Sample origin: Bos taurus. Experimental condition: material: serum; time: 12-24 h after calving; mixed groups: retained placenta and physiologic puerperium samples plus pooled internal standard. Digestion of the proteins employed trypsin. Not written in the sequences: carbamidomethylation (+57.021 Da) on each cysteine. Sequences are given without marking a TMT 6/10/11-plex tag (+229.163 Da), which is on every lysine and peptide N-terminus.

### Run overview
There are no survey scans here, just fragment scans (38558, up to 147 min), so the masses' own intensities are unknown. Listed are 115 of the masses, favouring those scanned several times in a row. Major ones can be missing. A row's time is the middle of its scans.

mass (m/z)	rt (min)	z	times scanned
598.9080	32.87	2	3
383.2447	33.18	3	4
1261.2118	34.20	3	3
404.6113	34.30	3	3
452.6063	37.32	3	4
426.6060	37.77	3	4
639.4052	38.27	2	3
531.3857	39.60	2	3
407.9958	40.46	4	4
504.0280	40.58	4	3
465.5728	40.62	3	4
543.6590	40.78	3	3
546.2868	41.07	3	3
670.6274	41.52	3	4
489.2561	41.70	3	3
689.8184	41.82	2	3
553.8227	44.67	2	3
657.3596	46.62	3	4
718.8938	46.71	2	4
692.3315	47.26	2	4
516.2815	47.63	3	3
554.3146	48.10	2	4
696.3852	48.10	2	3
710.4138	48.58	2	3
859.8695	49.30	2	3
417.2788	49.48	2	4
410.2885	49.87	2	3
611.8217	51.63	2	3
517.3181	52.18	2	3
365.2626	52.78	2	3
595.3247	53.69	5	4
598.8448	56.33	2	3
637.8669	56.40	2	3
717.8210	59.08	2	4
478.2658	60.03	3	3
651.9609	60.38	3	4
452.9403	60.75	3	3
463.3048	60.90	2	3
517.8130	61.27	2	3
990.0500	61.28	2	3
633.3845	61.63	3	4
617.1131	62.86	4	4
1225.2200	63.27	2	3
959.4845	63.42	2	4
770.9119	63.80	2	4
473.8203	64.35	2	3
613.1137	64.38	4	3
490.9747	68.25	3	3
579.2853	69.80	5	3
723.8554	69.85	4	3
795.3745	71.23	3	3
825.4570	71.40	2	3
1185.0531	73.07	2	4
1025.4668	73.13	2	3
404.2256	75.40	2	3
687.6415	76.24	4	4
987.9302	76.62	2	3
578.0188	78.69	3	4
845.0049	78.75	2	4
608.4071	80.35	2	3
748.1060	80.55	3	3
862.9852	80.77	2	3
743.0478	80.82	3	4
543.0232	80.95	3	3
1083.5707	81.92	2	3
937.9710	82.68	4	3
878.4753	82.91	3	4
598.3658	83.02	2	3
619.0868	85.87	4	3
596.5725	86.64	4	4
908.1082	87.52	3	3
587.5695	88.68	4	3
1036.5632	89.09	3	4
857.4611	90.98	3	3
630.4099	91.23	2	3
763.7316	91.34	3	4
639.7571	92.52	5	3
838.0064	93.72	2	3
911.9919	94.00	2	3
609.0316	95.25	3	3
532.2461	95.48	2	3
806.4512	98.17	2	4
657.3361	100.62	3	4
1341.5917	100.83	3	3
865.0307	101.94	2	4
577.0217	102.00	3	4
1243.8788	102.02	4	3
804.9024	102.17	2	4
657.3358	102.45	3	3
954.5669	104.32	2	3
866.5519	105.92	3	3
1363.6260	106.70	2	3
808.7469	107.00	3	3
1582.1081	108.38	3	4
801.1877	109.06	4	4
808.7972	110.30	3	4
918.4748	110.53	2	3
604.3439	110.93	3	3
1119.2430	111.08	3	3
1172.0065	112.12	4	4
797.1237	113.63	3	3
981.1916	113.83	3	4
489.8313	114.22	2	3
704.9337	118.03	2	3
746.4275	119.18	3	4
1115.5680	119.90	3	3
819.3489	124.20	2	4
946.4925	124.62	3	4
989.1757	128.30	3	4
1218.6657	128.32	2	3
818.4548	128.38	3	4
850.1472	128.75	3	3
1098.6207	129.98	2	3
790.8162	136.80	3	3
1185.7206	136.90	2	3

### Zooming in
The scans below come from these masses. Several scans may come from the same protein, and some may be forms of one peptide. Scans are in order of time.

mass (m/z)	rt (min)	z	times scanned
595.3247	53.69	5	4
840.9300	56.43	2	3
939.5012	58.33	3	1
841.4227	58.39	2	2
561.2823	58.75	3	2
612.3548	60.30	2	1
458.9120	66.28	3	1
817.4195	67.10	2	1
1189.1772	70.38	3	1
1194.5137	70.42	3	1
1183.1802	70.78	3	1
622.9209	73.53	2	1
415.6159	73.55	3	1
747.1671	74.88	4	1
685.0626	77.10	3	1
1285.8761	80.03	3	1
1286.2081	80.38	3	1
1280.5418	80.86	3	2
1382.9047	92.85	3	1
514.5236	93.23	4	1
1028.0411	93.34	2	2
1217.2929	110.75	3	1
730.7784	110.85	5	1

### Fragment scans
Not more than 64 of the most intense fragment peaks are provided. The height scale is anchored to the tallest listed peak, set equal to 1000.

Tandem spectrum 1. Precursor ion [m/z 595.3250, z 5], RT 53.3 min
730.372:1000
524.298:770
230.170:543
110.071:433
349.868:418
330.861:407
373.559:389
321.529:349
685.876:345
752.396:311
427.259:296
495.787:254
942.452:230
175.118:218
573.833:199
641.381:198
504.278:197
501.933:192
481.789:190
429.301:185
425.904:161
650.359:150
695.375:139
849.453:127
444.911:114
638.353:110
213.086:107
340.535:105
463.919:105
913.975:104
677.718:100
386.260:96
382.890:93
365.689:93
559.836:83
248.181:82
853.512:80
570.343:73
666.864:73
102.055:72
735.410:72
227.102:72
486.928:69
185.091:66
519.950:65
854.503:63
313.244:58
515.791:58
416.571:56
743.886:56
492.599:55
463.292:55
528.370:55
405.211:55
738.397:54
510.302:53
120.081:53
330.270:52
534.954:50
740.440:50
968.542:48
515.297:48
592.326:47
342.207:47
What each peak is: 175.118 y1 +R, 405.211 y3 +TE, 504.278 y4 +V, 730.372 y6 +PE, 365.689 y6(2+), 942.452 y8 +PD, 650.359 y9(2+) +K, 685.876 y10(2+) +A, 735.410 y11(2+) +V, 849.453 y14(2+) +GGN, 913.975 y15(2+) +E, 342.207 b4(2+), 853.512 b6 +LG, 427.259 b6(2+), 495.787 b7(2+) +H, 330.861 b7(3+), 524.298 b8(2+) +G, 349.868 b8(3+), 573.833 b9(2+) +V, 382.890 b9(3+), 638.353 b10(2+) +E, 425.904 b10(3+), 666.864 b11(2+) +G, 444.911 b11(3+), 695.375 b12(2+) +G, 463.919 b12(3+), 752.396 b13(2+) +N, 501.933 b13(3+), 534.954 b14(3+) +V, 677.718 b16(3+) +AK, 515.297 b8-H2O(2+), 743.886 b13-NH3(2+), 185.091 int. PD-CO, 213.086 int. PD, 227.102 int. PE, 429.301 int. AK, 528.370 int. VAK, 570.343 int. KPD, 641.381 int. AKPD, 102.055 imm E, 110.071 imm H, 230.170 cleaved tag
Sequences that fit:
  RAPELGHGVEGGNVAKPDPEVTER (0.99)
Protein: Hemopexin (HPX, Q3SZV7)

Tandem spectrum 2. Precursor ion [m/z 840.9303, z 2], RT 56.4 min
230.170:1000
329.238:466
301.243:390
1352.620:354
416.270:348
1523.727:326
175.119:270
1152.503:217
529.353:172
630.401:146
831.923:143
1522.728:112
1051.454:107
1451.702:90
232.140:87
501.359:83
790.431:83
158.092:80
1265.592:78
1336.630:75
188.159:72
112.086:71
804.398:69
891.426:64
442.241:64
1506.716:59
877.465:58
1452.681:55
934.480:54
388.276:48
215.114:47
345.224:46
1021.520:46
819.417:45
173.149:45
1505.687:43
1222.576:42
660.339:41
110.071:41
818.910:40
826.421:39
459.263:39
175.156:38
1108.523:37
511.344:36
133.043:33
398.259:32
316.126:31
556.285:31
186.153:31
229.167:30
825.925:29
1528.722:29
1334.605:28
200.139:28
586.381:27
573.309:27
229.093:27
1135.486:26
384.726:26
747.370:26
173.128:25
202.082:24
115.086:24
What each peak is: 175.119 y1 +R, 232.140 y2 +G, 345.224 y3 +I, 459.263 y4 +N, 573.309 y5 +N, 660.339 y6 +S, 747.370 y7 +S, 804.398 y8 +G, 891.426 y9 +S, 1051.454 y10 +C, 1152.503 y11 +T, 1265.592 y12 +I, 1352.620 y13 +S, 329.238 b1 +V, 416.270 b2 +S, 529.353 b3 +I, 630.401 b4 +T, 790.431 b5 +C, 877.465 b6 +S, 934.480 b7 +G, 1021.520 b8 +S, 1222.576 b10 +SN, 1336.630 b11 +N, 158.092 y1-NH3, 215.114 y2-NH3, 442.241 y4-NH3, 556.285 y5-NH3, 1135.486 y11-NH3, 1334.605 y13-H2O, 398.259 b2-H2O, 511.344 b3-H2O, 301.243 a1, 388.276 a2, 501.359 a3, 831.923 precursor-H2O(2+), 202.082 int. SN, 229.093 int. NN, 316.126 int. SNN, 112.086 imm R-NH3, 133.043 imm C(cam), 230.170 cleaved tag
Sequences that fit:
  VSITCSGSSNNIGR (0.99)
Protein: Ig-like domain-containing protein (G5E5V1)

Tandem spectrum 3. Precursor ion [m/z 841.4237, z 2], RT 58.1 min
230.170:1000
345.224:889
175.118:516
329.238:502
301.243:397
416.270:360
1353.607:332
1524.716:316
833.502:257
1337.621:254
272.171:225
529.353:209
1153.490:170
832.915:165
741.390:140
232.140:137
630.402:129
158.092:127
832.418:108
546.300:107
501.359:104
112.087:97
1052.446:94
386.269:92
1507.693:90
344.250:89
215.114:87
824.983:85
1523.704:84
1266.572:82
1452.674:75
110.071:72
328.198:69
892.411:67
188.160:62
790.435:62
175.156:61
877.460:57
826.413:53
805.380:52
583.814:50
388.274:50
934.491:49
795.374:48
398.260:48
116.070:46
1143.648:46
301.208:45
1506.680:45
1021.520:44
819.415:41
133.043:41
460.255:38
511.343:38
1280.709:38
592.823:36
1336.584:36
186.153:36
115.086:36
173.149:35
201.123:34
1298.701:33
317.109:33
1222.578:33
Against scan 2, the neutral mass is about 0.99 Da heavier. Shared peaks include that scan's b4, b5, b6, b7, b8, y1, y2 and y3. Shifted by that mass: scan 2's b11 to 1337.621, y4 to 460.255, y8 to 805.380, y9 to 892.411, y10 to 1052.446.
What each peak is: 175.118 y1 +R, 232.140 y2 +G, 345.224 y3 +I, 460.255 y4 +N[+0.9840], 805.380 y8, 892.411 y9 +S, 1052.446 y10 +C, 1153.490 y11 +T, 1266.572 y12 +I, 1353.607 y13 +S, 329.238 b1 +V, 416.270 b2 +S, 529.353 b3 +I, 630.402 b4 +T, 790.435 b5 +C, 877.460 b6 +S, 934.491 b7 +G, 1021.520 b8 +S, 1337.621 b11 +SNN[+0.9840], 158.092 y1-NH3, 215.114 y2-NH3, 328.198 y3-NH3, 1336.584 y13-NH3, 398.260 b2-H2O, 511.343 b3-H2O, 301.243 a1, 388.274 a2, 501.359 a3, 832.418 precursor-H2O(2+), 832.915 precursor-NH3(2+), 201.123 int. SI, 317.109 int. SNN[+0.9840], 112.087 imm R-NH3, 133.043 imm C(cam), 230.170 cleaved tag
Sequences that fit:
  VSITCSGSSNN[+0.9840]IGR (0.99)
Protein: Ig-like domain-containing protein (G5E5V1)

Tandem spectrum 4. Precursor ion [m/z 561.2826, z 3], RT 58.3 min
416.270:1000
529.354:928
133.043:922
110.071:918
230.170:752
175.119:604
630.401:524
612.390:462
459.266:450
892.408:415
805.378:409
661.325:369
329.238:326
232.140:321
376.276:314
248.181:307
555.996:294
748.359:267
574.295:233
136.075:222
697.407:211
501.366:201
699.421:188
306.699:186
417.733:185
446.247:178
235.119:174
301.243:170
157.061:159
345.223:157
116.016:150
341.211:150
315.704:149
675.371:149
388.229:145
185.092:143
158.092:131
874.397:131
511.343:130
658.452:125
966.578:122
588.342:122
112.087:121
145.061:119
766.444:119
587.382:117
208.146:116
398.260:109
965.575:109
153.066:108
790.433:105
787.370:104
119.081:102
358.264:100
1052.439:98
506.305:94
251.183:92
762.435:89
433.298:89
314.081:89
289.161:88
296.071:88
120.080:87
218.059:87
The same neutral mass as scan 3, at another charge and at about the same time. A modification may sit on another residue here, which would move the fragments between the two sites. Shared peaks include that scan's b4, b5, y1, y2, y3, y8, y9 and y10.
What each peak is: 175.119 y1 +R, 232.140 y2 +G, 345.223 y3 +I, 459.266 y4 +N, 574.295 y5 +N[+0.9840], 661.325 y6 +S, 748.359 y7 +S, 805.378 y8 +G, 892.408 y9 +S, 1052.439 y10 +C, 329.238 b1 +V, 416.270 b2 +S, 529.354 b3 +I, 630.401 b4 +T, 790.433 b5 +C, 158.092 y1-NH3, 787.370 y8-H2O, 874.397 y9-H2O, 398.260 b2-H2O, 511.343 b3-H2O, 612.390 b4-H2O, 301.243 a1, 762.435 a5, 145.061 int. SG, 112.087 imm R-NH3, 133.043 imm C(cam), 230.170 cleaved tag
Sequences that fit:
  VSITCSGSSN[+0.9840]NIGR (0.95)
Protein: Ig-like domain-containing protein (G5E5V1)

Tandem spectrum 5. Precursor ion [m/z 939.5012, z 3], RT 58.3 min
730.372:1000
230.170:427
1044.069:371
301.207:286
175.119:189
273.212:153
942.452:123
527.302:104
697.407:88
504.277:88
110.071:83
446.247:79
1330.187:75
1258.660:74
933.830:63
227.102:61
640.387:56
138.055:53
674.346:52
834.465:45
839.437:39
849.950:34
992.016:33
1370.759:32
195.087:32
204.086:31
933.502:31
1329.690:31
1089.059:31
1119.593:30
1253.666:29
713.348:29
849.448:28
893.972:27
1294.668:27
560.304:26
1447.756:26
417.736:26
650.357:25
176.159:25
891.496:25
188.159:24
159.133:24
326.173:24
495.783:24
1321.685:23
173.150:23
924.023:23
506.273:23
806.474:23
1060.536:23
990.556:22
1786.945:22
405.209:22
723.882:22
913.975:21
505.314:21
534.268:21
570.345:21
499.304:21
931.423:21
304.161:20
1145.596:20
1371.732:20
Compared with scan 1, the neutral mass is about 156.11 Da lighter. Recurring here: scan 1's y1, y3, y4, y6, y8, y9(2+), y14(2+) and y15(2+). Moved by the same mass, divided by the ion's charge: scan 1's b6 to 697.407 (b5 here), b7(2+) to 417.736 (b6(2+) here), b8(2+) to 446.247 (b7(2+) here), b9(2+) to 495.783 (b8(2+) here), b10(2+) to 560.304 (b9(2+) here).
What each peak is: 175.119 y1 +R, 304.161 y2 +E, 405.209 y3 +T, 504.277 y4 +V, 730.372 y6 +PE, 942.452 y8 +PD, 650.357 y9(2+) +K, 849.448 y14(2+), 913.975 y15(2+) +E, 992.016 y17(2+) +GV, 1089.059 y19(2+) +GH, 1145.596 y20(2+) +L, 1258.660 y22(2+) +PE, 839.437 y22(3+), 301.207 b1 +A, 527.302 b3 +PE, 640.387 b4 +L, 697.407 b5 +G, 834.465 b6 +H, 417.736 b6(2+), 891.496 b7 +G, 446.247 b7(2+), 990.556 b8 +V, 495.783 b8(2+), 1119.593 b9 +E, 560.304 b9(2+), 674.346 b12(2+) +GGN, 723.882 b13(2+) +V, 1044.069 b17(2+), 1321.685 b22(2+), 713.348 y6-NH3, 273.212 a1, 499.304 a3, 806.474 a6, 933.502 precursor-H2O(3+), 933.830 precursor-NH3(3+), 195.087 int. GH, 227.102 int. PE, 326.173 int. PEV, 534.268 int. PELGH, 570.345 int. KPD, 110.071 imm H, 230.170 cleaved tag, 849.950 y14(2+)+i
Sequences that fit:
  APELGHGVEGGNVAKPDPEVTER (0.99)
Protein: Hemopexin (HPX, Q3SZV7)

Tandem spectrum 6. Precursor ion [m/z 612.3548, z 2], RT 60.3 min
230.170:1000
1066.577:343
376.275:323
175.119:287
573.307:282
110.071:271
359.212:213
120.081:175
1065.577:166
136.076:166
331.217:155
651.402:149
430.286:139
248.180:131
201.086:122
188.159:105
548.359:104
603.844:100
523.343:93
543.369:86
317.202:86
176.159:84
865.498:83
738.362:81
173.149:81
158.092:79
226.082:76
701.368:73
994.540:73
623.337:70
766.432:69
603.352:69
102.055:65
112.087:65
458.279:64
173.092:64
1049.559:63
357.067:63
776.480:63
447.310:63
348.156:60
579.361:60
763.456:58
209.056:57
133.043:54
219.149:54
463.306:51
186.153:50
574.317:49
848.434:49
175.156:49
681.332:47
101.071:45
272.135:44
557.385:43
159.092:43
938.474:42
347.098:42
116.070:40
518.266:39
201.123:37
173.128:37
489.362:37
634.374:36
What each peak is: 175.119 y1 +R, 518.266 y5, 681.332 y6 +Y, 331.217 b1 +T, 543.369 b3 +LV, 763.456 b5 +YG, 158.092 y1-NH3, 272.135 y2-NH3, 603.352 precursor-H2O(2+), 603.844 precursor-NH3(2+), 112.087 imm R-NH3, 136.076 imm Y, 230.170 cleaved tag
Sequences that fit:
  TLVYGATNR (0.40)
  other (0.60)

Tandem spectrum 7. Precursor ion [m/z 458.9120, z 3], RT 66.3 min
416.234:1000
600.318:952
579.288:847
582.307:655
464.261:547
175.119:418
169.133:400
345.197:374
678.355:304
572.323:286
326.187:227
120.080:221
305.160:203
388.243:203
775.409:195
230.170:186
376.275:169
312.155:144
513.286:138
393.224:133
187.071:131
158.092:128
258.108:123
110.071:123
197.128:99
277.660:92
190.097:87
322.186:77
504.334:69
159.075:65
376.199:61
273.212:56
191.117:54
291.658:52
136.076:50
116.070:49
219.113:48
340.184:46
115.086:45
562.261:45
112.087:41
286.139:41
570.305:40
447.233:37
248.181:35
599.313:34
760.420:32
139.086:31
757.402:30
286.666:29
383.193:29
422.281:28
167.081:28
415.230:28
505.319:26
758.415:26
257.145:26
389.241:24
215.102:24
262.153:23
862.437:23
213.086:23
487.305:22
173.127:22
What each peak is: 175.119 y1 +R, 322.186 y2 +F, 393.224 y3 +A, 464.261 y4 +A, 579.288 y5 +D, 678.355 y6 +V, 775.409 y7 +P, 862.437 y8 +S, 345.197 b1 +D, 416.234 b2 +A, 513.286 b3 +P, 600.318 b4 +S, 158.092 y1-NH3, 305.160 y2-NH3, 376.199 y3-NH3, 447.233 y4-NH3, 562.261 y5-NH3, 757.402 y7-H2O, 582.307 b4-H2O, 388.243 a2, 572.323 a4, 159.075 int. DA-CO, 169.133 int. PV-CO, 187.071 int. DA, 191.117 int. AF-CO, 197.128 int. PV, 215.102 int. VD, 219.113 int. AF, 258.108 int. DAA, 286.139 int. VDA, 312.155 int. PVD, 383.193 int. PVDA, 112.087 imm R-NH3, 120.080 imm F, 230.170 cleaved tag
Sequences that fit:
  DAPSPVDAAFR (0.99)
Protein: Hemopexin (HPX, Q3SZV7)

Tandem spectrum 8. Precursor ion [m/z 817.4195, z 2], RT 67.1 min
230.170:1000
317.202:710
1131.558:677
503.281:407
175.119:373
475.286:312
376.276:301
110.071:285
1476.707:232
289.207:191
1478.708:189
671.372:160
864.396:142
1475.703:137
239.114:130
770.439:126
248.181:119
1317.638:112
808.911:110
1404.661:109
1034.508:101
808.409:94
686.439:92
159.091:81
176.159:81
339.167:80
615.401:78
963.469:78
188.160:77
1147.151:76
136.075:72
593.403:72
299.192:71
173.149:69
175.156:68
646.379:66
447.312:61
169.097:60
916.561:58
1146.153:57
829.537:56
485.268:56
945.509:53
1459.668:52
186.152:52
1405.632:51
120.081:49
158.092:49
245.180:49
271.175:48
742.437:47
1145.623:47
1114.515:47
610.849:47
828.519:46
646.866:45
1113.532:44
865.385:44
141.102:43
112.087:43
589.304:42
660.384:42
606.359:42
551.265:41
What each peak is: 175.119 y1 +R, 864.396 y8, 963.469 y9 +V, 1034.508 y10 +A, 1131.558 y11 +P, 1317.638 y12 +W, 317.202 b1 +S, 503.281 b2 +W, 671.372 b4 +PA, 770.439 b5 +V, 158.092 y1-NH3, 271.175 y2-NH3, 485.268 b2-H2O, 289.207 a1, 475.286 a2, 808.409 precursor-H2O(2+), 808.911 precursor-NH3(2+), 141.102 int. PA-CO, 169.097 int. PA, 112.087 imm R-NH3, 159.091 imm W, 230.170 cleaved tag
Sequences that fit:
  SWPAVGNCSSAIR (0.99)
Protein: Hemopexin (HPX, Q3SZV7)

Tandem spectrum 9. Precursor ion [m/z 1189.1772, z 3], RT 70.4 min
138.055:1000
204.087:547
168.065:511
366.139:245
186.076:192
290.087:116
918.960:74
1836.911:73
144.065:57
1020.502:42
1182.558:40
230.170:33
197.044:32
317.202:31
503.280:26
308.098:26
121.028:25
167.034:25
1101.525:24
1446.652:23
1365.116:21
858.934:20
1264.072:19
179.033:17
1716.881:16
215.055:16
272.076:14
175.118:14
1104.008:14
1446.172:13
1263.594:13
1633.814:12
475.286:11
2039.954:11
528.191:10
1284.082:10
What each peak is: 175.118 y1 +R, 317.202 b1 +S, 503.280 b2 +W, 1101.525 b8, 475.286 a2, 138.055 HexNAc fragment, 144.065 HexNAc fragment, 168.065 HexNAc-2H2O, 186.076 HexNAc-H2O, 204.087 HexNAc, 290.087 NeuGc-H2O, 308.098 NeuGc, 366.139 HexHexNAc, 528.191 Hex2HexNAc, 918.960 Y1(2+), 1020.502 Y2(2+), 1182.558 Y4(2+), 1263.594 Y5(2+), 1633.814 Y0, 1836.911 Y1, 2039.954 Y2, 230.170 cleaved tag
Sequences that fit:
  SWPAVGN[+1929.6719]CSSAIR with an M+2 precursor (0.90)
Protein: Hemopexin (HPX, Q3SZV7)

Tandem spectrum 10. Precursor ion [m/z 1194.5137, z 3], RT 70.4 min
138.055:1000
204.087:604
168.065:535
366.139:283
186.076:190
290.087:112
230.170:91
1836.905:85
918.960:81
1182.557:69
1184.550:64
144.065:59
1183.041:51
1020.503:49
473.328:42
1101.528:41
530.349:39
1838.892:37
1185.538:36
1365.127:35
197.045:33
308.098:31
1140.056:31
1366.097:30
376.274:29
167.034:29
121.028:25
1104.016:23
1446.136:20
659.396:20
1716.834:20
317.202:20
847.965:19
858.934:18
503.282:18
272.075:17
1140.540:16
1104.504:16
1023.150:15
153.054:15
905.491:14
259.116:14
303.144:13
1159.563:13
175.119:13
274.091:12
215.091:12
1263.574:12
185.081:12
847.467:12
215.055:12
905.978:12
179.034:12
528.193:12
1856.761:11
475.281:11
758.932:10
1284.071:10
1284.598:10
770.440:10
What each peak is: 175.119 y1 +R, 317.202 b1 +S, 503.282 b2 +W, 770.440 b5 +PAV, 1101.528 b8 +GNC, 138.055 HexNAc fragment, 144.065 HexNAc fragment, 168.065 HexNAc-2H2O, 186.076 HexNAc-H2O, 204.087 HexNAc, 366.139 HexHexNAc, 528.193 Hex2HexNAc, 918.960 Y1(2+), 1020.503 Y2(2+), 1182.557 Y4(2+), 1263.574 Y5(2+), 1836.905 Y1, 230.170 cleaved tag
Sequences that fit:
  SWPAVGNCSSAIR plus an N-glycan near 1947 Da; its composition is open, taking the precursor as the M+1 isotope peak (0.90)
Protein: Hemopexin (HPX, Q3SZV7)

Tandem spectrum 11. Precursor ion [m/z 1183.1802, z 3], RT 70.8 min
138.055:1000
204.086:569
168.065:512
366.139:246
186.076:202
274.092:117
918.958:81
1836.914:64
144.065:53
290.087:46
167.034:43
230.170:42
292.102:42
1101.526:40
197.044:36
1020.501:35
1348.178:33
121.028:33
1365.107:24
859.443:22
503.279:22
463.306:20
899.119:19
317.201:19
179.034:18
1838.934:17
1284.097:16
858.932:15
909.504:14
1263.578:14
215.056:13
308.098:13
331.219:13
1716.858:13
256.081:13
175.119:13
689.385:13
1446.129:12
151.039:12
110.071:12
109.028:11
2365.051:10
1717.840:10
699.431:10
What each peak is: 175.119 y1 +R, 317.201 b1 +S, 503.279 b2 +W, 1101.526 b8, 138.055 HexNAc fragment, 144.065 HexNAc fragment, 168.065 HexNAc-2H2O, 186.076 HexNAc-H2O, 204.086 HexNAc, 274.092 NeuAc-H2O, 292.102 NeuAc, 366.139 HexHexNAc, 918.958 Y1(2+), 1020.501 Y2(2+), 1263.578 Y5(2+), 1836.914 Y1, 230.170 cleaved tag
Sequences that fit:
  SWPAVGNCSSAIR, glycosylated (about 1914 Da of glycan, composition uncertain) (0.90)
Protein: Hemopexin (HPX, Q3SZV7)

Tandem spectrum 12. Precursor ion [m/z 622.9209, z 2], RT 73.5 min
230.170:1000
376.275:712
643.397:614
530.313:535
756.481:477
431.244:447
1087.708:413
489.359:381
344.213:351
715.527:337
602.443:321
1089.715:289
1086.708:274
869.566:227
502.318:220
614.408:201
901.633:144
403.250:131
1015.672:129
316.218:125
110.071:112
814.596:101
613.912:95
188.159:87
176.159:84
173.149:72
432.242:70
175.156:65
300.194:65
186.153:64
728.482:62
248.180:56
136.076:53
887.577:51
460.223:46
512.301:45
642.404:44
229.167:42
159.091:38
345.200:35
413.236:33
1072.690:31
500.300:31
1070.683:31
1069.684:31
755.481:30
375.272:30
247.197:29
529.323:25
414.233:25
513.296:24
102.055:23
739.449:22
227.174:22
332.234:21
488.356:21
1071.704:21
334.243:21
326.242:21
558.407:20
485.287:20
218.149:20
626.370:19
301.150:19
What each peak is: 376.275 y1 +K, 489.359 y2 +I, 602.443 y3 +L, 715.527 y4 +L, 814.596 y5 +V, 901.633 y6 +S, 344.213 b1 +N, 431.244 b2 +S, 530.313 b3 +V, 643.397 b4 +L, 756.481 b5 +L, 869.566 b6 +I, 413.236 b2-H2O, 512.301 b3-H2O, 626.370 b4-NH3, 739.449 b5-NH3, 316.218 a1, 403.250 a2, 502.318 a3, 728.482 a5, 613.912 precursor-H2O(2+), 614.408 precursor-NH3(2+), 227.174 int. LL, 300.194 int. SVL, 326.242 int. VLL, 230.170 cleaved tag
Sequences that fit:
  NSVLLIK (0.99)
Protein: Hemopexin (HPX, Q3SZV7)

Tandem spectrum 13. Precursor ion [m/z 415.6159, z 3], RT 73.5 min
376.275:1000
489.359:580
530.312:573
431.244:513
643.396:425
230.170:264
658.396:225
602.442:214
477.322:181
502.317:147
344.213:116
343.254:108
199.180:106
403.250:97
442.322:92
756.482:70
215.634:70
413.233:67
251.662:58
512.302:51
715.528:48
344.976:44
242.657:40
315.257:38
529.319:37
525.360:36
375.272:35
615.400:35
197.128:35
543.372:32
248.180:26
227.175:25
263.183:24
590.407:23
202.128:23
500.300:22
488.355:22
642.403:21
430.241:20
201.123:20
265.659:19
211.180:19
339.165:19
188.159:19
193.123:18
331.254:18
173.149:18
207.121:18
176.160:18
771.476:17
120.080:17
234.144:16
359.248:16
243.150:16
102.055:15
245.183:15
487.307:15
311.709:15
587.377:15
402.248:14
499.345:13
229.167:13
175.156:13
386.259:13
Same neutral mass as scan 12, at another charge and at about the same time. The peaks in common include scan 12's b2, b3, b4, b5, y1, y2, y3 and y4.
What each peak is: 376.275 y1 +K, 489.359 y2 +I, 245.183 y2(2+), 602.442 y3 +L, 715.528 y4 +L, 344.213 b1 +N, 431.244 b2 +S, 530.312 b3 +V, 643.396 b4 +L, 756.482 b5 +L, 359.248 y1-NH3, 413.233 b2-H2O, 512.302 b3-H2O, 403.250 a2, 502.317 a3, 615.400 a4, 199.180 int. LL-CO, 227.175 int. LL, 230.170 cleaved tag
Sequences that fit:
  NSVLLIK (0.99)
Protein: Hemopexin (HPX, Q3SZV7)

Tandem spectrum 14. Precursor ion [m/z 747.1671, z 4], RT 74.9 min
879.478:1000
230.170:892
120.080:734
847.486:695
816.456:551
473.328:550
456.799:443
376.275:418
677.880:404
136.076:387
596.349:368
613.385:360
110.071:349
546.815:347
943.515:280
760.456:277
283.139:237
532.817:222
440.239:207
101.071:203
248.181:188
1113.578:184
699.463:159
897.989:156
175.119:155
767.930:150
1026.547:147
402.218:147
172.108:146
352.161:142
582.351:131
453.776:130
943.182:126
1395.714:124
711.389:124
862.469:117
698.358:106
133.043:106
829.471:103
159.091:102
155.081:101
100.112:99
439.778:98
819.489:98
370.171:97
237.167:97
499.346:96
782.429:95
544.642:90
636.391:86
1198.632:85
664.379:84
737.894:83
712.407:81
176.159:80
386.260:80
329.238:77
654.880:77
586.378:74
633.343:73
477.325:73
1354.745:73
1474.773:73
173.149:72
What each peak is: 376.275 y1 +K, 473.328 y2 +P, 237.167 y2(2+), 636.391 y3 +Y, 654.880 y7(2+), 767.930 y9(2+) +PE, 816.456 y10(2+) +P, 544.642 y10(3+), 897.989 y11(2+) +Y, 402.218 b2 +GD, 453.776 b4(2+) +KF, 546.815 b5(2+) +W, 596.349 b6(2+) +V, 1354.745 b7 +Y, 677.880 b7(2+), 120.080 imm F, 136.076 imm Y, 159.091 imm W, 230.170 cleaved tag
Sequences that fit:
  GDKFWVYPPEKGEEYPK (0.99)
Protein: Hemopexin (HPX, Q3SZV7)
Another precursor seems to contribute: VGLNFSPGQSFPASQAHLR (3+, m/z 748.07): 175.119 y1, 386.260 b2, 499.346 b3, 613.385 b4, 711.389 y6, 760.456 b5, 782.429 y7, 847.486 b6, 879.478 y8, 1026.547 y9, 1113.578 y10, 1395.714 y13

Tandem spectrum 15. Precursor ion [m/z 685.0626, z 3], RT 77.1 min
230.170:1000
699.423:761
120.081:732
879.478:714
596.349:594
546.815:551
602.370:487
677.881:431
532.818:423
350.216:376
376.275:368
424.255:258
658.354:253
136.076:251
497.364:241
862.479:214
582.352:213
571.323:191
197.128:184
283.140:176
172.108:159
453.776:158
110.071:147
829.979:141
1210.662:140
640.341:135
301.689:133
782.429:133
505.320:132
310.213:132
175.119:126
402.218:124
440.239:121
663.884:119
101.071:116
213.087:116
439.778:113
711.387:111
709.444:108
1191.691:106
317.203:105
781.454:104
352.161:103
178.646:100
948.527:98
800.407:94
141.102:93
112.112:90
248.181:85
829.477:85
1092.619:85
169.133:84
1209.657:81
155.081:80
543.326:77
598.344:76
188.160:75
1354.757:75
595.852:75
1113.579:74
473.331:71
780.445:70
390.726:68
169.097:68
Relative to scan 14, the neutral mass is about 932.47 Da lighter. Shared peaks include scan 14's b2, b4(2+), b5(2+), b6(2+), b7, b7(2+) and y1. Moved by the same mass, divided by the ion's charge: that scan's y9(2+) to 301.689 (y3(2+) here), y10(2+) to 350.216 (y4(2+) here).
What each peak is: 376.275 y1 +K, 505.320 y2 +E, 602.370 y3 +P, 301.689 y3(2+), 699.423 y4 +P, 350.216 y4(2+), 862.479 y5 +Y, 402.218 b2 +GD, 453.776 b4(2+) +KF, 1092.619 b5 +W, 546.815 b5(2+), 1191.691 b6 +V, 596.349 b6(2+), 1354.757 b7 +Y, 677.881 b7(2+), 120.081 imm F, 136.076 imm Y, 230.170 cleaved tag
Sequences that fit:
  GDKFWVYPPEK (0.99)
Protein: Hemopexin (HPX, Q3SZV7)

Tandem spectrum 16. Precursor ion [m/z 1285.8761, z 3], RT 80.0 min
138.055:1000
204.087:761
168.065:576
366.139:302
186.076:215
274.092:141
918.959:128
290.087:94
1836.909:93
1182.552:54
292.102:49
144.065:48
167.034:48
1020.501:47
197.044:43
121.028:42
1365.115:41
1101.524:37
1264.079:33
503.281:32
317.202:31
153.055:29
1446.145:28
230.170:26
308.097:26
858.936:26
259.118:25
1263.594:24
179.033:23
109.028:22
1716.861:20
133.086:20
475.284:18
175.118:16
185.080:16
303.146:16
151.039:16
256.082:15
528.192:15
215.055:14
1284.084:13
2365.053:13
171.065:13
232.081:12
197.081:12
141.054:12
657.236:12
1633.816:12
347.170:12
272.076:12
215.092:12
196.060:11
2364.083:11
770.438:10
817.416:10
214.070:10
What each peak is: 175.118 y1 +R, 347.170 y6(2+), 317.202 b1 +S, 503.281 b2 +W, 770.438 b5 +PAV, 1101.524 b8 +GNC, 475.284 a2, 138.055 HexNAc fragment, 144.065 HexNAc fragment, 168.065 HexNAc-2H2O, 186.076 HexNAc-H2O, 204.087 HexNAc, 274.092 NeuAc-H2O, 290.087 NeuGc-H2O, 292.102 NeuAc, 308.097 NeuGc, 366.139 HexHexNAc, 528.192 Hex2HexNAc, 657.236 HexHexNAcNeuAc, 817.416 Y0(2+), 918.959 Y1(2+), 1020.501 Y2(2+), 1182.552 Y4(2+), 1633.816 Y0, 1836.909 Y1, 2364.083 Y4, 230.170 cleaved tag
Sequences that fit:
  SWPAVGN[+2220.7674]CSSAIR with an M+1 precursor (0.90)
Protein: Hemopexin (HPX, Q3SZV7)

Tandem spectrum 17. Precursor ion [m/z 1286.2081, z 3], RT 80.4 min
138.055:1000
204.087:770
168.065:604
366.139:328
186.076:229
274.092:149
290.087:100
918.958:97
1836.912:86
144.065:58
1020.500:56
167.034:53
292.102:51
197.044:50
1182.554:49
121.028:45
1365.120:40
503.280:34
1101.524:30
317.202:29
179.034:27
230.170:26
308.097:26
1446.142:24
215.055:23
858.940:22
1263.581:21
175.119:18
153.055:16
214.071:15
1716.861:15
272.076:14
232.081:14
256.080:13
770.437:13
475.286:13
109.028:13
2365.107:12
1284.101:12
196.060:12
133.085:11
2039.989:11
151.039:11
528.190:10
What each peak is: 175.119 y1 +R, 317.202 b1 +S, 503.280 b2 +W, 770.437 b5 +PAV, 1101.524 b8 +GNC, 475.286 a2, 138.055 HexNAc fragment, 144.065 HexNAc fragment, 168.065 HexNAc-2H2O, 186.076 HexNAc-H2O, 204.087 HexNAc, 274.092 NeuAc-H2O, 290.087 NeuGc-H2O, 292.102 NeuAc, 308.097 NeuGc, 366.139 HexHexNAc, 528.190 Hex2HexNAc, 918.958 Y1(2+), 1020.500 Y2(2+), 1182.554 Y4(2+), 1263.581 Y5(2+), 1836.912 Y1, 2039.989 Y2, 230.170 cleaved tag
Sequences that fit:
  SWPAVGN[+2220.7674]CSSAIR with an M+2 precursor (0.90)
Protein: Hemopexin (HPX, Q3SZV7)

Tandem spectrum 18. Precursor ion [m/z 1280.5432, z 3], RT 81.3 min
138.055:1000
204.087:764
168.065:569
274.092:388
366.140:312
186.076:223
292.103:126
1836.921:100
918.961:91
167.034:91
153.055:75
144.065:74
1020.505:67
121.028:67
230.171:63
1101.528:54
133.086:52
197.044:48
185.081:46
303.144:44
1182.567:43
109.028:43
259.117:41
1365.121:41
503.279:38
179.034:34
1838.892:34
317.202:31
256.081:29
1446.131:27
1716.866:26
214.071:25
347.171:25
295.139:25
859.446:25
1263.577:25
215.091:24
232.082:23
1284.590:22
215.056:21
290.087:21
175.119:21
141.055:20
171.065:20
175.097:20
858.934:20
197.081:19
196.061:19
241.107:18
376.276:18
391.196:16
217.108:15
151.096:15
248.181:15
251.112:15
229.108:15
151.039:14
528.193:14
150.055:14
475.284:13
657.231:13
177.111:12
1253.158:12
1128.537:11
What each peak is: 175.119 y1 +R, 347.171 y6(2+), 317.202 b1 +S, 503.279 b2 +W, 1101.528 b8, 475.284 a2, 138.055 HexNAc fragment, 144.065 HexNAc fragment, 168.065 HexNAc-2H2O, 186.076 HexNAc-H2O, 204.087 HexNAc, 274.092 NeuAc-H2O, 292.103 NeuAc, 366.140 HexHexNAc, 528.193 Hex2HexNAc, 657.231 HexHexNAcNeuAc, 918.961 Y1(2+), 1020.505 Y2(2+), 1263.577 Y5(2+), 1836.921 Y1, 230.171 cleaved tag
Sequences that fit:
  SWPAVGN[+2204.7724]CSSAIR with an M+1 precursor (0.90)
Protein: Hemopexin (HPX, Q3SZV7)

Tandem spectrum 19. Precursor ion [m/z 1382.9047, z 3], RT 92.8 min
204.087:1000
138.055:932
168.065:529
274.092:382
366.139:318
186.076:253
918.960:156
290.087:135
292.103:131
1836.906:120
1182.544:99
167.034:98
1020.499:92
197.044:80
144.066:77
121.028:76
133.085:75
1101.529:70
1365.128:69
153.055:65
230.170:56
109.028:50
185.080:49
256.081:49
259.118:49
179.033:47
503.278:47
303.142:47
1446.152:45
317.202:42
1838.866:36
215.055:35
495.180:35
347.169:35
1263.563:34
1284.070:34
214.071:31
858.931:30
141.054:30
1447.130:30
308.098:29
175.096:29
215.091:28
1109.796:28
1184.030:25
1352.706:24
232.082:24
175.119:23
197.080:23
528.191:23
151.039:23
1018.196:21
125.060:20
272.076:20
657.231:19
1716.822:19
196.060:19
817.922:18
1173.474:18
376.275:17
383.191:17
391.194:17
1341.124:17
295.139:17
What each peak is: 175.119 y1 +R, 347.169 y6(2+), 317.202 b1 +S, 503.278 b2 +W, 1101.529 b8, 138.055 HexNAc fragment, 144.066 HexNAc fragment, 168.065 HexNAc-2H2O, 186.076 HexNAc-H2O, 204.087 HexNAc, 274.092 NeuAc-H2O, 290.087 NeuGc-H2O, 292.103 NeuAc, 308.098 NeuGc, 366.139 HexHexNAc, 528.191 Hex2HexNAc, 657.231 HexHexNAcNeuAc, 918.960 Y1(2+), 1020.499 Y2(2+), 1182.544 Y4(2+), 1263.563 Y5(2+), 1836.906 Y1, 230.170 cleaved tag
Sequences that fit:
  SWPAVGN[+2511.8628]CSSAIR with an M+1 precursor (0.90)
Protein: Hemopexin (HPX, Q3SZV7)

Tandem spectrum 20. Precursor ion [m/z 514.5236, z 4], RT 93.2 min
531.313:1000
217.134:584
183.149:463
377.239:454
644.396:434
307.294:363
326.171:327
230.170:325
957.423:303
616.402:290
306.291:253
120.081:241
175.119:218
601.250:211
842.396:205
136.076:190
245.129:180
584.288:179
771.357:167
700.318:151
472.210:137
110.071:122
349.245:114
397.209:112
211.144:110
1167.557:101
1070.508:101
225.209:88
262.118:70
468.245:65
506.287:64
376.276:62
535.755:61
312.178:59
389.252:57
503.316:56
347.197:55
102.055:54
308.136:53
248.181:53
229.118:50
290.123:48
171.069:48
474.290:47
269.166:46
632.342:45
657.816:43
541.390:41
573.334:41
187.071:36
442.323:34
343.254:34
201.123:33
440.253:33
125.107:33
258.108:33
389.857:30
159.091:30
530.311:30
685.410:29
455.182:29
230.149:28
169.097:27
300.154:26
What each peak is: 175.119 y1 +R, 312.178 y2 +H, 472.210 y3 +C, 601.250 y4 +E, 700.318 y5 +V, 771.357 y6 +A, 842.396 y7 +A, 957.423 y8 +D, 1070.508 y9 +L, 535.755 y9(2+), 1167.557 y10 +P, 584.288 y10(2+), 389.857 y10(3+), 657.816 y11(2+) +F, 377.239 b1 +F, 474.290 b2 +P, 531.313 b3 +G, 644.396 b4 +I, 455.182 y3-NH3, 349.245 a1, 503.316 a3, 616.402 a4, 183.149 int. IP-CO, 187.071 int. DA, 201.123 int. LD-CO, 211.144 int. IP, 217.134 int. PF-CO, 229.118 int. LD, 245.129 int. PF, 258.108 int. DAA, 300.154 int. LDA, 326.171 int. PLD, 397.209 int. PLDA, 468.245 int. PLDAA, 102.055 imm E, 110.071 imm H, 120.081 imm F, 230.170 cleaved tag
Sequences that fit:
  FPGIPFPLDAAVECHR (0.99)
Protein: Hemopexin (HPX, Q3SZV7)

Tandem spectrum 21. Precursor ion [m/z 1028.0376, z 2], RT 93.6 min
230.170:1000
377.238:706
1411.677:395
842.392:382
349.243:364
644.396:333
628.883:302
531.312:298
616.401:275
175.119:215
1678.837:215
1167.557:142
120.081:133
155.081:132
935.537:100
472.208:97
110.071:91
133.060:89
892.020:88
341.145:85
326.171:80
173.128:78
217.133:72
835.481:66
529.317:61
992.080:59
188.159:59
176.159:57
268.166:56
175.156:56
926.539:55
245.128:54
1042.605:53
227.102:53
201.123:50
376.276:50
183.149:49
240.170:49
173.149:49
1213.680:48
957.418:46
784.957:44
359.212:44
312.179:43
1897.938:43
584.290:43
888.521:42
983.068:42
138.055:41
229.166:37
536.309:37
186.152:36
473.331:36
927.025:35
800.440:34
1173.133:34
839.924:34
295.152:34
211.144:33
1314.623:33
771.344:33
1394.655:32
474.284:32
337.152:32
Same neutral mass as scan 20, in a different charge state and at about the same time. The peaks in common include that scan's b3, b4, y1, y2, y3, y7, y8 and y10.
What each peak is: 175.119 y1 +R, 312.179 y2 +H, 472.208 y3 +C, 842.392 y7, 957.418 y8 +D, 1167.557 y10 +PL, 1314.623 y11 +F, 1411.677 y12 +P, 1678.837 y15 +PGI, 839.924 y15(2+), 377.238 b1 +F, 531.312 b3 +PG, 644.396 b4 +I, 888.521 b6 +PF, 1213.680 b9 +PLD, 295.152 y2-NH3, 1394.655 y12-NH3, 349.243 a1, 616.401 a4, 155.081 int. PG, 183.149 int. IP-CO, 211.144 int. IP, 217.133 int. PF-CO, 245.128 int. PF, 268.166 int. PGI, 326.171 int. PLD, 110.071 imm H, 120.081 imm F, 230.170 cleaved tag
Sequences that fit:
  FPGIPFPLDAAVECHR (0.99)
Protein: Hemopexin (HPX, Q3SZV7)

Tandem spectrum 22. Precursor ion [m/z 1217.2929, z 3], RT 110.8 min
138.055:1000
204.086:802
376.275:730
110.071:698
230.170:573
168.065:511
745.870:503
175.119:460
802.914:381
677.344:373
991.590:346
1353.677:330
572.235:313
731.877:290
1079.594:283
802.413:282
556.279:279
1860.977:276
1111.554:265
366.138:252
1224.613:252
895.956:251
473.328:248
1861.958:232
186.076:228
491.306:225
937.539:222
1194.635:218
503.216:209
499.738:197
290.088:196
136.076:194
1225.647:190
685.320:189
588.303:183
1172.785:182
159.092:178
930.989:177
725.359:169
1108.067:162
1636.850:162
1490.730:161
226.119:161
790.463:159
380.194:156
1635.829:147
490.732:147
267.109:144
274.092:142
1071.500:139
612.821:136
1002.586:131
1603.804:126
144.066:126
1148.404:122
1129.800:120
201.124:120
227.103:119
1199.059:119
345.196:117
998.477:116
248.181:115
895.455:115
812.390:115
What each peak is: 376.275 y1 +K, 491.306 y2 +D, 790.463 y4 +LW, 937.539 y5 +F, 1079.594 y7 +AA, 1194.635 y8 +D, 1635.829 y13, 1860.977 y15 +PQ, 930.989 y15(2+), 345.196 b1 +D, 588.303 b3 +GW, 725.359 b4 +H, 812.390 b5 +S, 998.477 b6 +W, 499.738 b6(2+), 1111.554 b7 +L, 556.279 b7(2+), 1224.613 b8 +I, 612.821 b8(2+), 1353.677 b9 +E, 677.344 b9(2+), 1490.730 b10 +H, 745.870 b10(2+), 1603.804 b11 +L, 802.413 b11(2+), 895.455 b12(2+) +W, 490.732 b6-H2O(2+), 201.124 int. TV, 226.119 int. PQ, 267.109 int. EH, 380.194 int. IEH, 110.071 imm H, 159.092 imm W, 230.170 cleaved tag, 802.914 b11(2+)+i
Sequences that fit:
  DGWHSWLIEHLWPQGPSTVDAAFLWDK (0.99)
Protein: a variant or close relative of Hemopexin (HPX, Q3SZV7)

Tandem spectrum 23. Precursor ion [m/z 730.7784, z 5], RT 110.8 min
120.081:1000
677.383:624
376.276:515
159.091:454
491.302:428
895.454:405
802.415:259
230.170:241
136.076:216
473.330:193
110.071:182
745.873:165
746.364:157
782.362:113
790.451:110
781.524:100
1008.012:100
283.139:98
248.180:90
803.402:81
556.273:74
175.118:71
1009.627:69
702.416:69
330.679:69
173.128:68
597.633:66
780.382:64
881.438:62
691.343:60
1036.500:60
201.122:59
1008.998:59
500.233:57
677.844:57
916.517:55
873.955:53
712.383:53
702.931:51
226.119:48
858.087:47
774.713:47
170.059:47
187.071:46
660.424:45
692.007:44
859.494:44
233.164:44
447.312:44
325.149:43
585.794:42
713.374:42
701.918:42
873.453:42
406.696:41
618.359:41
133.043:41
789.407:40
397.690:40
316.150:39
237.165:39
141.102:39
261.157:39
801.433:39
The same neutral mass as scan 22, at another charge and at about the same time. Shared peaks include scan 22's b10(2+), b11(2+), b12(2+), y1 and y2.
What each peak is: 376.276 y1 +K, 491.302 y2 +D, 677.383 y3 +W, 406.696 b5(2+), 745.873 b10(2+), 802.415 b11(2+) +L, 895.454 b12(2+) +W, 1008.012 b14(2+) +PQ, 691.343 b15(3+) +G, 881.438 b21(3+), 330.679 y3-NH3(2+), 873.453 y14-H2O(2+), 873.955 y14-NH3(2+), 397.690 b5-H2O(2+), 173.128 int. TV-CO, 187.071 int. DA, 201.122 int. TV, 226.119 int. PQ, 233.164 int. FL-CO, 261.157 int. FL, 283.139 int. PQG, 316.150 int. TVD, 500.233 int. PSTVD, 110.071 imm H, 120.081 imm F, 159.091 imm W, 230.170 cleaved tag
Sequences that fit:
  DGWHSWLIEHLWPQGPSTVDAAFLWDK (0.90)
Protein: a variant or close relative of Hemopexin (HPX, Q3SZV7)

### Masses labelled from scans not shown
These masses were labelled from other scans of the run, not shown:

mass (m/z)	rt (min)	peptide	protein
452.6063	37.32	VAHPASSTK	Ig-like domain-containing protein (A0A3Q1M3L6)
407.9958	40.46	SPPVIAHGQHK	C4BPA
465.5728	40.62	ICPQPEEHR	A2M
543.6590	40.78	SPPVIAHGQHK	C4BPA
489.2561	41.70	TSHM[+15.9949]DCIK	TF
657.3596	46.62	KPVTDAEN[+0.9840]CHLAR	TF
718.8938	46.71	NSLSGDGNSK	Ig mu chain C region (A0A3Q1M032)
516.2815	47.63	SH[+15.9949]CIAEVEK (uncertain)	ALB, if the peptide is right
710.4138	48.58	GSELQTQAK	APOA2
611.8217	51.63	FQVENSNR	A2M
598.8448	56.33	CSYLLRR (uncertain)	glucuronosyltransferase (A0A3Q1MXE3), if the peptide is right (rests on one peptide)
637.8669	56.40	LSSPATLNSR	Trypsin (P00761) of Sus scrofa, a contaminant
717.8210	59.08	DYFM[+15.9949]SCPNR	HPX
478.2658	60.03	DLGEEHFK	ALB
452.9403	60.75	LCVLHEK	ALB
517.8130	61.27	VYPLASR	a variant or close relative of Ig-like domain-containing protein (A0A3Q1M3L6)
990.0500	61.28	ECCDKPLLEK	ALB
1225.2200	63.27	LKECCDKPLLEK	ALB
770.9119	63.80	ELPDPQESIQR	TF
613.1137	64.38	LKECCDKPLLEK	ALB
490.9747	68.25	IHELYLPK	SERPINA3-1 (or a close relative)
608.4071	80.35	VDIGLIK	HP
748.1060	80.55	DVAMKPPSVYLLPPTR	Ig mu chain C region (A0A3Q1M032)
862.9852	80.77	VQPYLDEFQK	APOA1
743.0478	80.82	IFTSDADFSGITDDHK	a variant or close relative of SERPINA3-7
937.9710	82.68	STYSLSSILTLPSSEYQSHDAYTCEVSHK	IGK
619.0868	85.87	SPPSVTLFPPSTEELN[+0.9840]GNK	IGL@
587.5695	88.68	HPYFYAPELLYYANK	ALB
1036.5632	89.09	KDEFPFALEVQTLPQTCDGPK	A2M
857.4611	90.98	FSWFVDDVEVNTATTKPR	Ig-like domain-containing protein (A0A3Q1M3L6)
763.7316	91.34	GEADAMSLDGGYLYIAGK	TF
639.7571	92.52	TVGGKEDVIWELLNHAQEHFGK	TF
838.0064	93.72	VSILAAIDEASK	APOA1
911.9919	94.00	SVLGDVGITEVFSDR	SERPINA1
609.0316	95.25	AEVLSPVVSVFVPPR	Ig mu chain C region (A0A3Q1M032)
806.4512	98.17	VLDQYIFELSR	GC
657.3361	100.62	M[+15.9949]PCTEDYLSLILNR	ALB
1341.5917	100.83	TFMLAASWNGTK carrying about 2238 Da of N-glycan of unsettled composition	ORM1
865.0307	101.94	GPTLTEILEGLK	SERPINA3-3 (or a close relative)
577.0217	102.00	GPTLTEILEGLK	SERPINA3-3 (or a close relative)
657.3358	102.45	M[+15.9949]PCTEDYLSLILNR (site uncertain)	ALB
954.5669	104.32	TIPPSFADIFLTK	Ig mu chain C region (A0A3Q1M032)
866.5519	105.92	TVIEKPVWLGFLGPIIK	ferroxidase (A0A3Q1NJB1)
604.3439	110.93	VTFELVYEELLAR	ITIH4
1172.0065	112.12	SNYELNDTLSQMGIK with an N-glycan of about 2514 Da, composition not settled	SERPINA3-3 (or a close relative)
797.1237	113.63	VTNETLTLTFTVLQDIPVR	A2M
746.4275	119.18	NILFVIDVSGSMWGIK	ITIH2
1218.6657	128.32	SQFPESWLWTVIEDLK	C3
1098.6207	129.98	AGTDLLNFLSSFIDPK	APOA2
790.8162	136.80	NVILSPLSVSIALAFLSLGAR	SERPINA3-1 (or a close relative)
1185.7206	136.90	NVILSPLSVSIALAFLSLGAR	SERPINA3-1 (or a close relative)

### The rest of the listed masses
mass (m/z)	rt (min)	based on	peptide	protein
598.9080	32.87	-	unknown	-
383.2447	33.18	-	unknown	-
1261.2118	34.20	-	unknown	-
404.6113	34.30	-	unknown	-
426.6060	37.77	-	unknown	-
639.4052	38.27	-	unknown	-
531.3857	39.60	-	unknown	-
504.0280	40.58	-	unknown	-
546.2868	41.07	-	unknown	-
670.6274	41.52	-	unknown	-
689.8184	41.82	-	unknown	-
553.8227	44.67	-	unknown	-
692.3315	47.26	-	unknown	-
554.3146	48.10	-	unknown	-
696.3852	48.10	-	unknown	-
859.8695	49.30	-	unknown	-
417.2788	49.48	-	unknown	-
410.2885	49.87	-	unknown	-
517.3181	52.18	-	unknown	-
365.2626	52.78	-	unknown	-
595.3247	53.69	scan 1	RAPELGHGVEGGNVAKPDPEVTER	HPX
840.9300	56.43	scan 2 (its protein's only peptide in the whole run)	VSITCSGSSNNIGR	Ig-like domain-containing protein (G5E5V1) (rests on one peptide)
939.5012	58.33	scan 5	APELGHGVEGGNVAKPDPEVTER	HPX
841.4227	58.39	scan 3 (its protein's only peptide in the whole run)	VSITCSGSSNN[+0.9840]IGR	Ig-like domain-containing protein (G5E5V1) (rests on one peptide)
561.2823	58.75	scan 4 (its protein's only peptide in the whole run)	VSITCSGSSN[+0.9840]NIGR	Ig-like domain-containing protein (G5E5V1) (rests on one peptide)
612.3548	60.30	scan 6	TLVYGATNR (only a guess)	-
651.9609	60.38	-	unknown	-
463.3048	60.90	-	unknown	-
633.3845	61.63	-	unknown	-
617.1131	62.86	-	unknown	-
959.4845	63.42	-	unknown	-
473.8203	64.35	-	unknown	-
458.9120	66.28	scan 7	DAPSPVDAAFR	HPX
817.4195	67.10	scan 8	SWPAVGNCSSAIR	HPX
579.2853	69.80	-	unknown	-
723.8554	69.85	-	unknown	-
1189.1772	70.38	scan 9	SWPAVGN[+1929.6719]CSSAIR with an M+2 precursor	HPX
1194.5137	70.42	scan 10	SWPAVGNCSSAIR, glycosylated (about 1947 Da of glycan, composition uncertain), taking the precursor as the M+1 isotope peak	HPX
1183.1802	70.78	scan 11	SWPAVGNCSSAIR with an N-glycan of about 1914 Da, composition not settled	HPX
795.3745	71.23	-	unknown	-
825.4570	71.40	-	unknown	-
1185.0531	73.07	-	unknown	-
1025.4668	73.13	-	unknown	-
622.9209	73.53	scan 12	NSVLLIK	HPX
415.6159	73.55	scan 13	NSVLLIK	HPX
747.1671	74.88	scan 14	GDKFWVYPPEKGEEYPK	HPX
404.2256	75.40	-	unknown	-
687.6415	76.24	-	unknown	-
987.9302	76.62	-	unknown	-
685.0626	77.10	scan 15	GDKFWVYPPEK	HPX
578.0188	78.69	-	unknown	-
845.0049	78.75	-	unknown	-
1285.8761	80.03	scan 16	SWPAVGN[+2220.7674]CSSAIR with an M+1 precursor	HPX
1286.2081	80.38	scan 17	SWPAVGN[+2220.7674]CSSAIR with an M+2 precursor	HPX
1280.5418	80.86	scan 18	SWPAVGN[+2204.7724]CSSAIR with an M+1 precursor	HPX
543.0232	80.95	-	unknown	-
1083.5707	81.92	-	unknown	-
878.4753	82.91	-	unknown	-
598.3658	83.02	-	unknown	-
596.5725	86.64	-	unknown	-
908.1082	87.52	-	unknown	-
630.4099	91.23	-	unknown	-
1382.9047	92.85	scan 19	SWPAVGN[+2511.8628]CSSAIR with an M+1 precursor	HPX
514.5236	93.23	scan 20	FPGIPFPLDAAVECHR	HPX
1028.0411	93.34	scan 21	FPGIPFPLDAAVECHR	HPX
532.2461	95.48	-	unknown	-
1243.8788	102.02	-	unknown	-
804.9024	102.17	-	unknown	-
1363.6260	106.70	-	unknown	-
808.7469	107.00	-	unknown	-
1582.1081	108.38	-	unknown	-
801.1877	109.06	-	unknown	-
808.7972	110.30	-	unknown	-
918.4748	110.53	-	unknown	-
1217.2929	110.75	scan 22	DGWHSWLIEHLWPQGPSTVDAAFLWDK	a variant or close relative of HPX
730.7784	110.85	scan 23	DGWHSWLIEHLWPQGPSTVDAAFLWDK	a variant or close relative of HPX
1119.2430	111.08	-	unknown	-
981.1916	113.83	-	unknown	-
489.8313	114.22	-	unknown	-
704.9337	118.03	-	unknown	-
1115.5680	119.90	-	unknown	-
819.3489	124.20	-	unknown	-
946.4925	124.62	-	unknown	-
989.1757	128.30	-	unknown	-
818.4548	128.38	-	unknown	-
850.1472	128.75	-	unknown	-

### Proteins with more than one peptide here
- Scans 1, 5, 7, 8, 9, 10, 11, 12, 13, 14, 15, 16, 17, 18, 19, 20, 21, 22 and 23: 9 peptides of Hemopexin (HPX, Q3SZV7) or of its close relatives.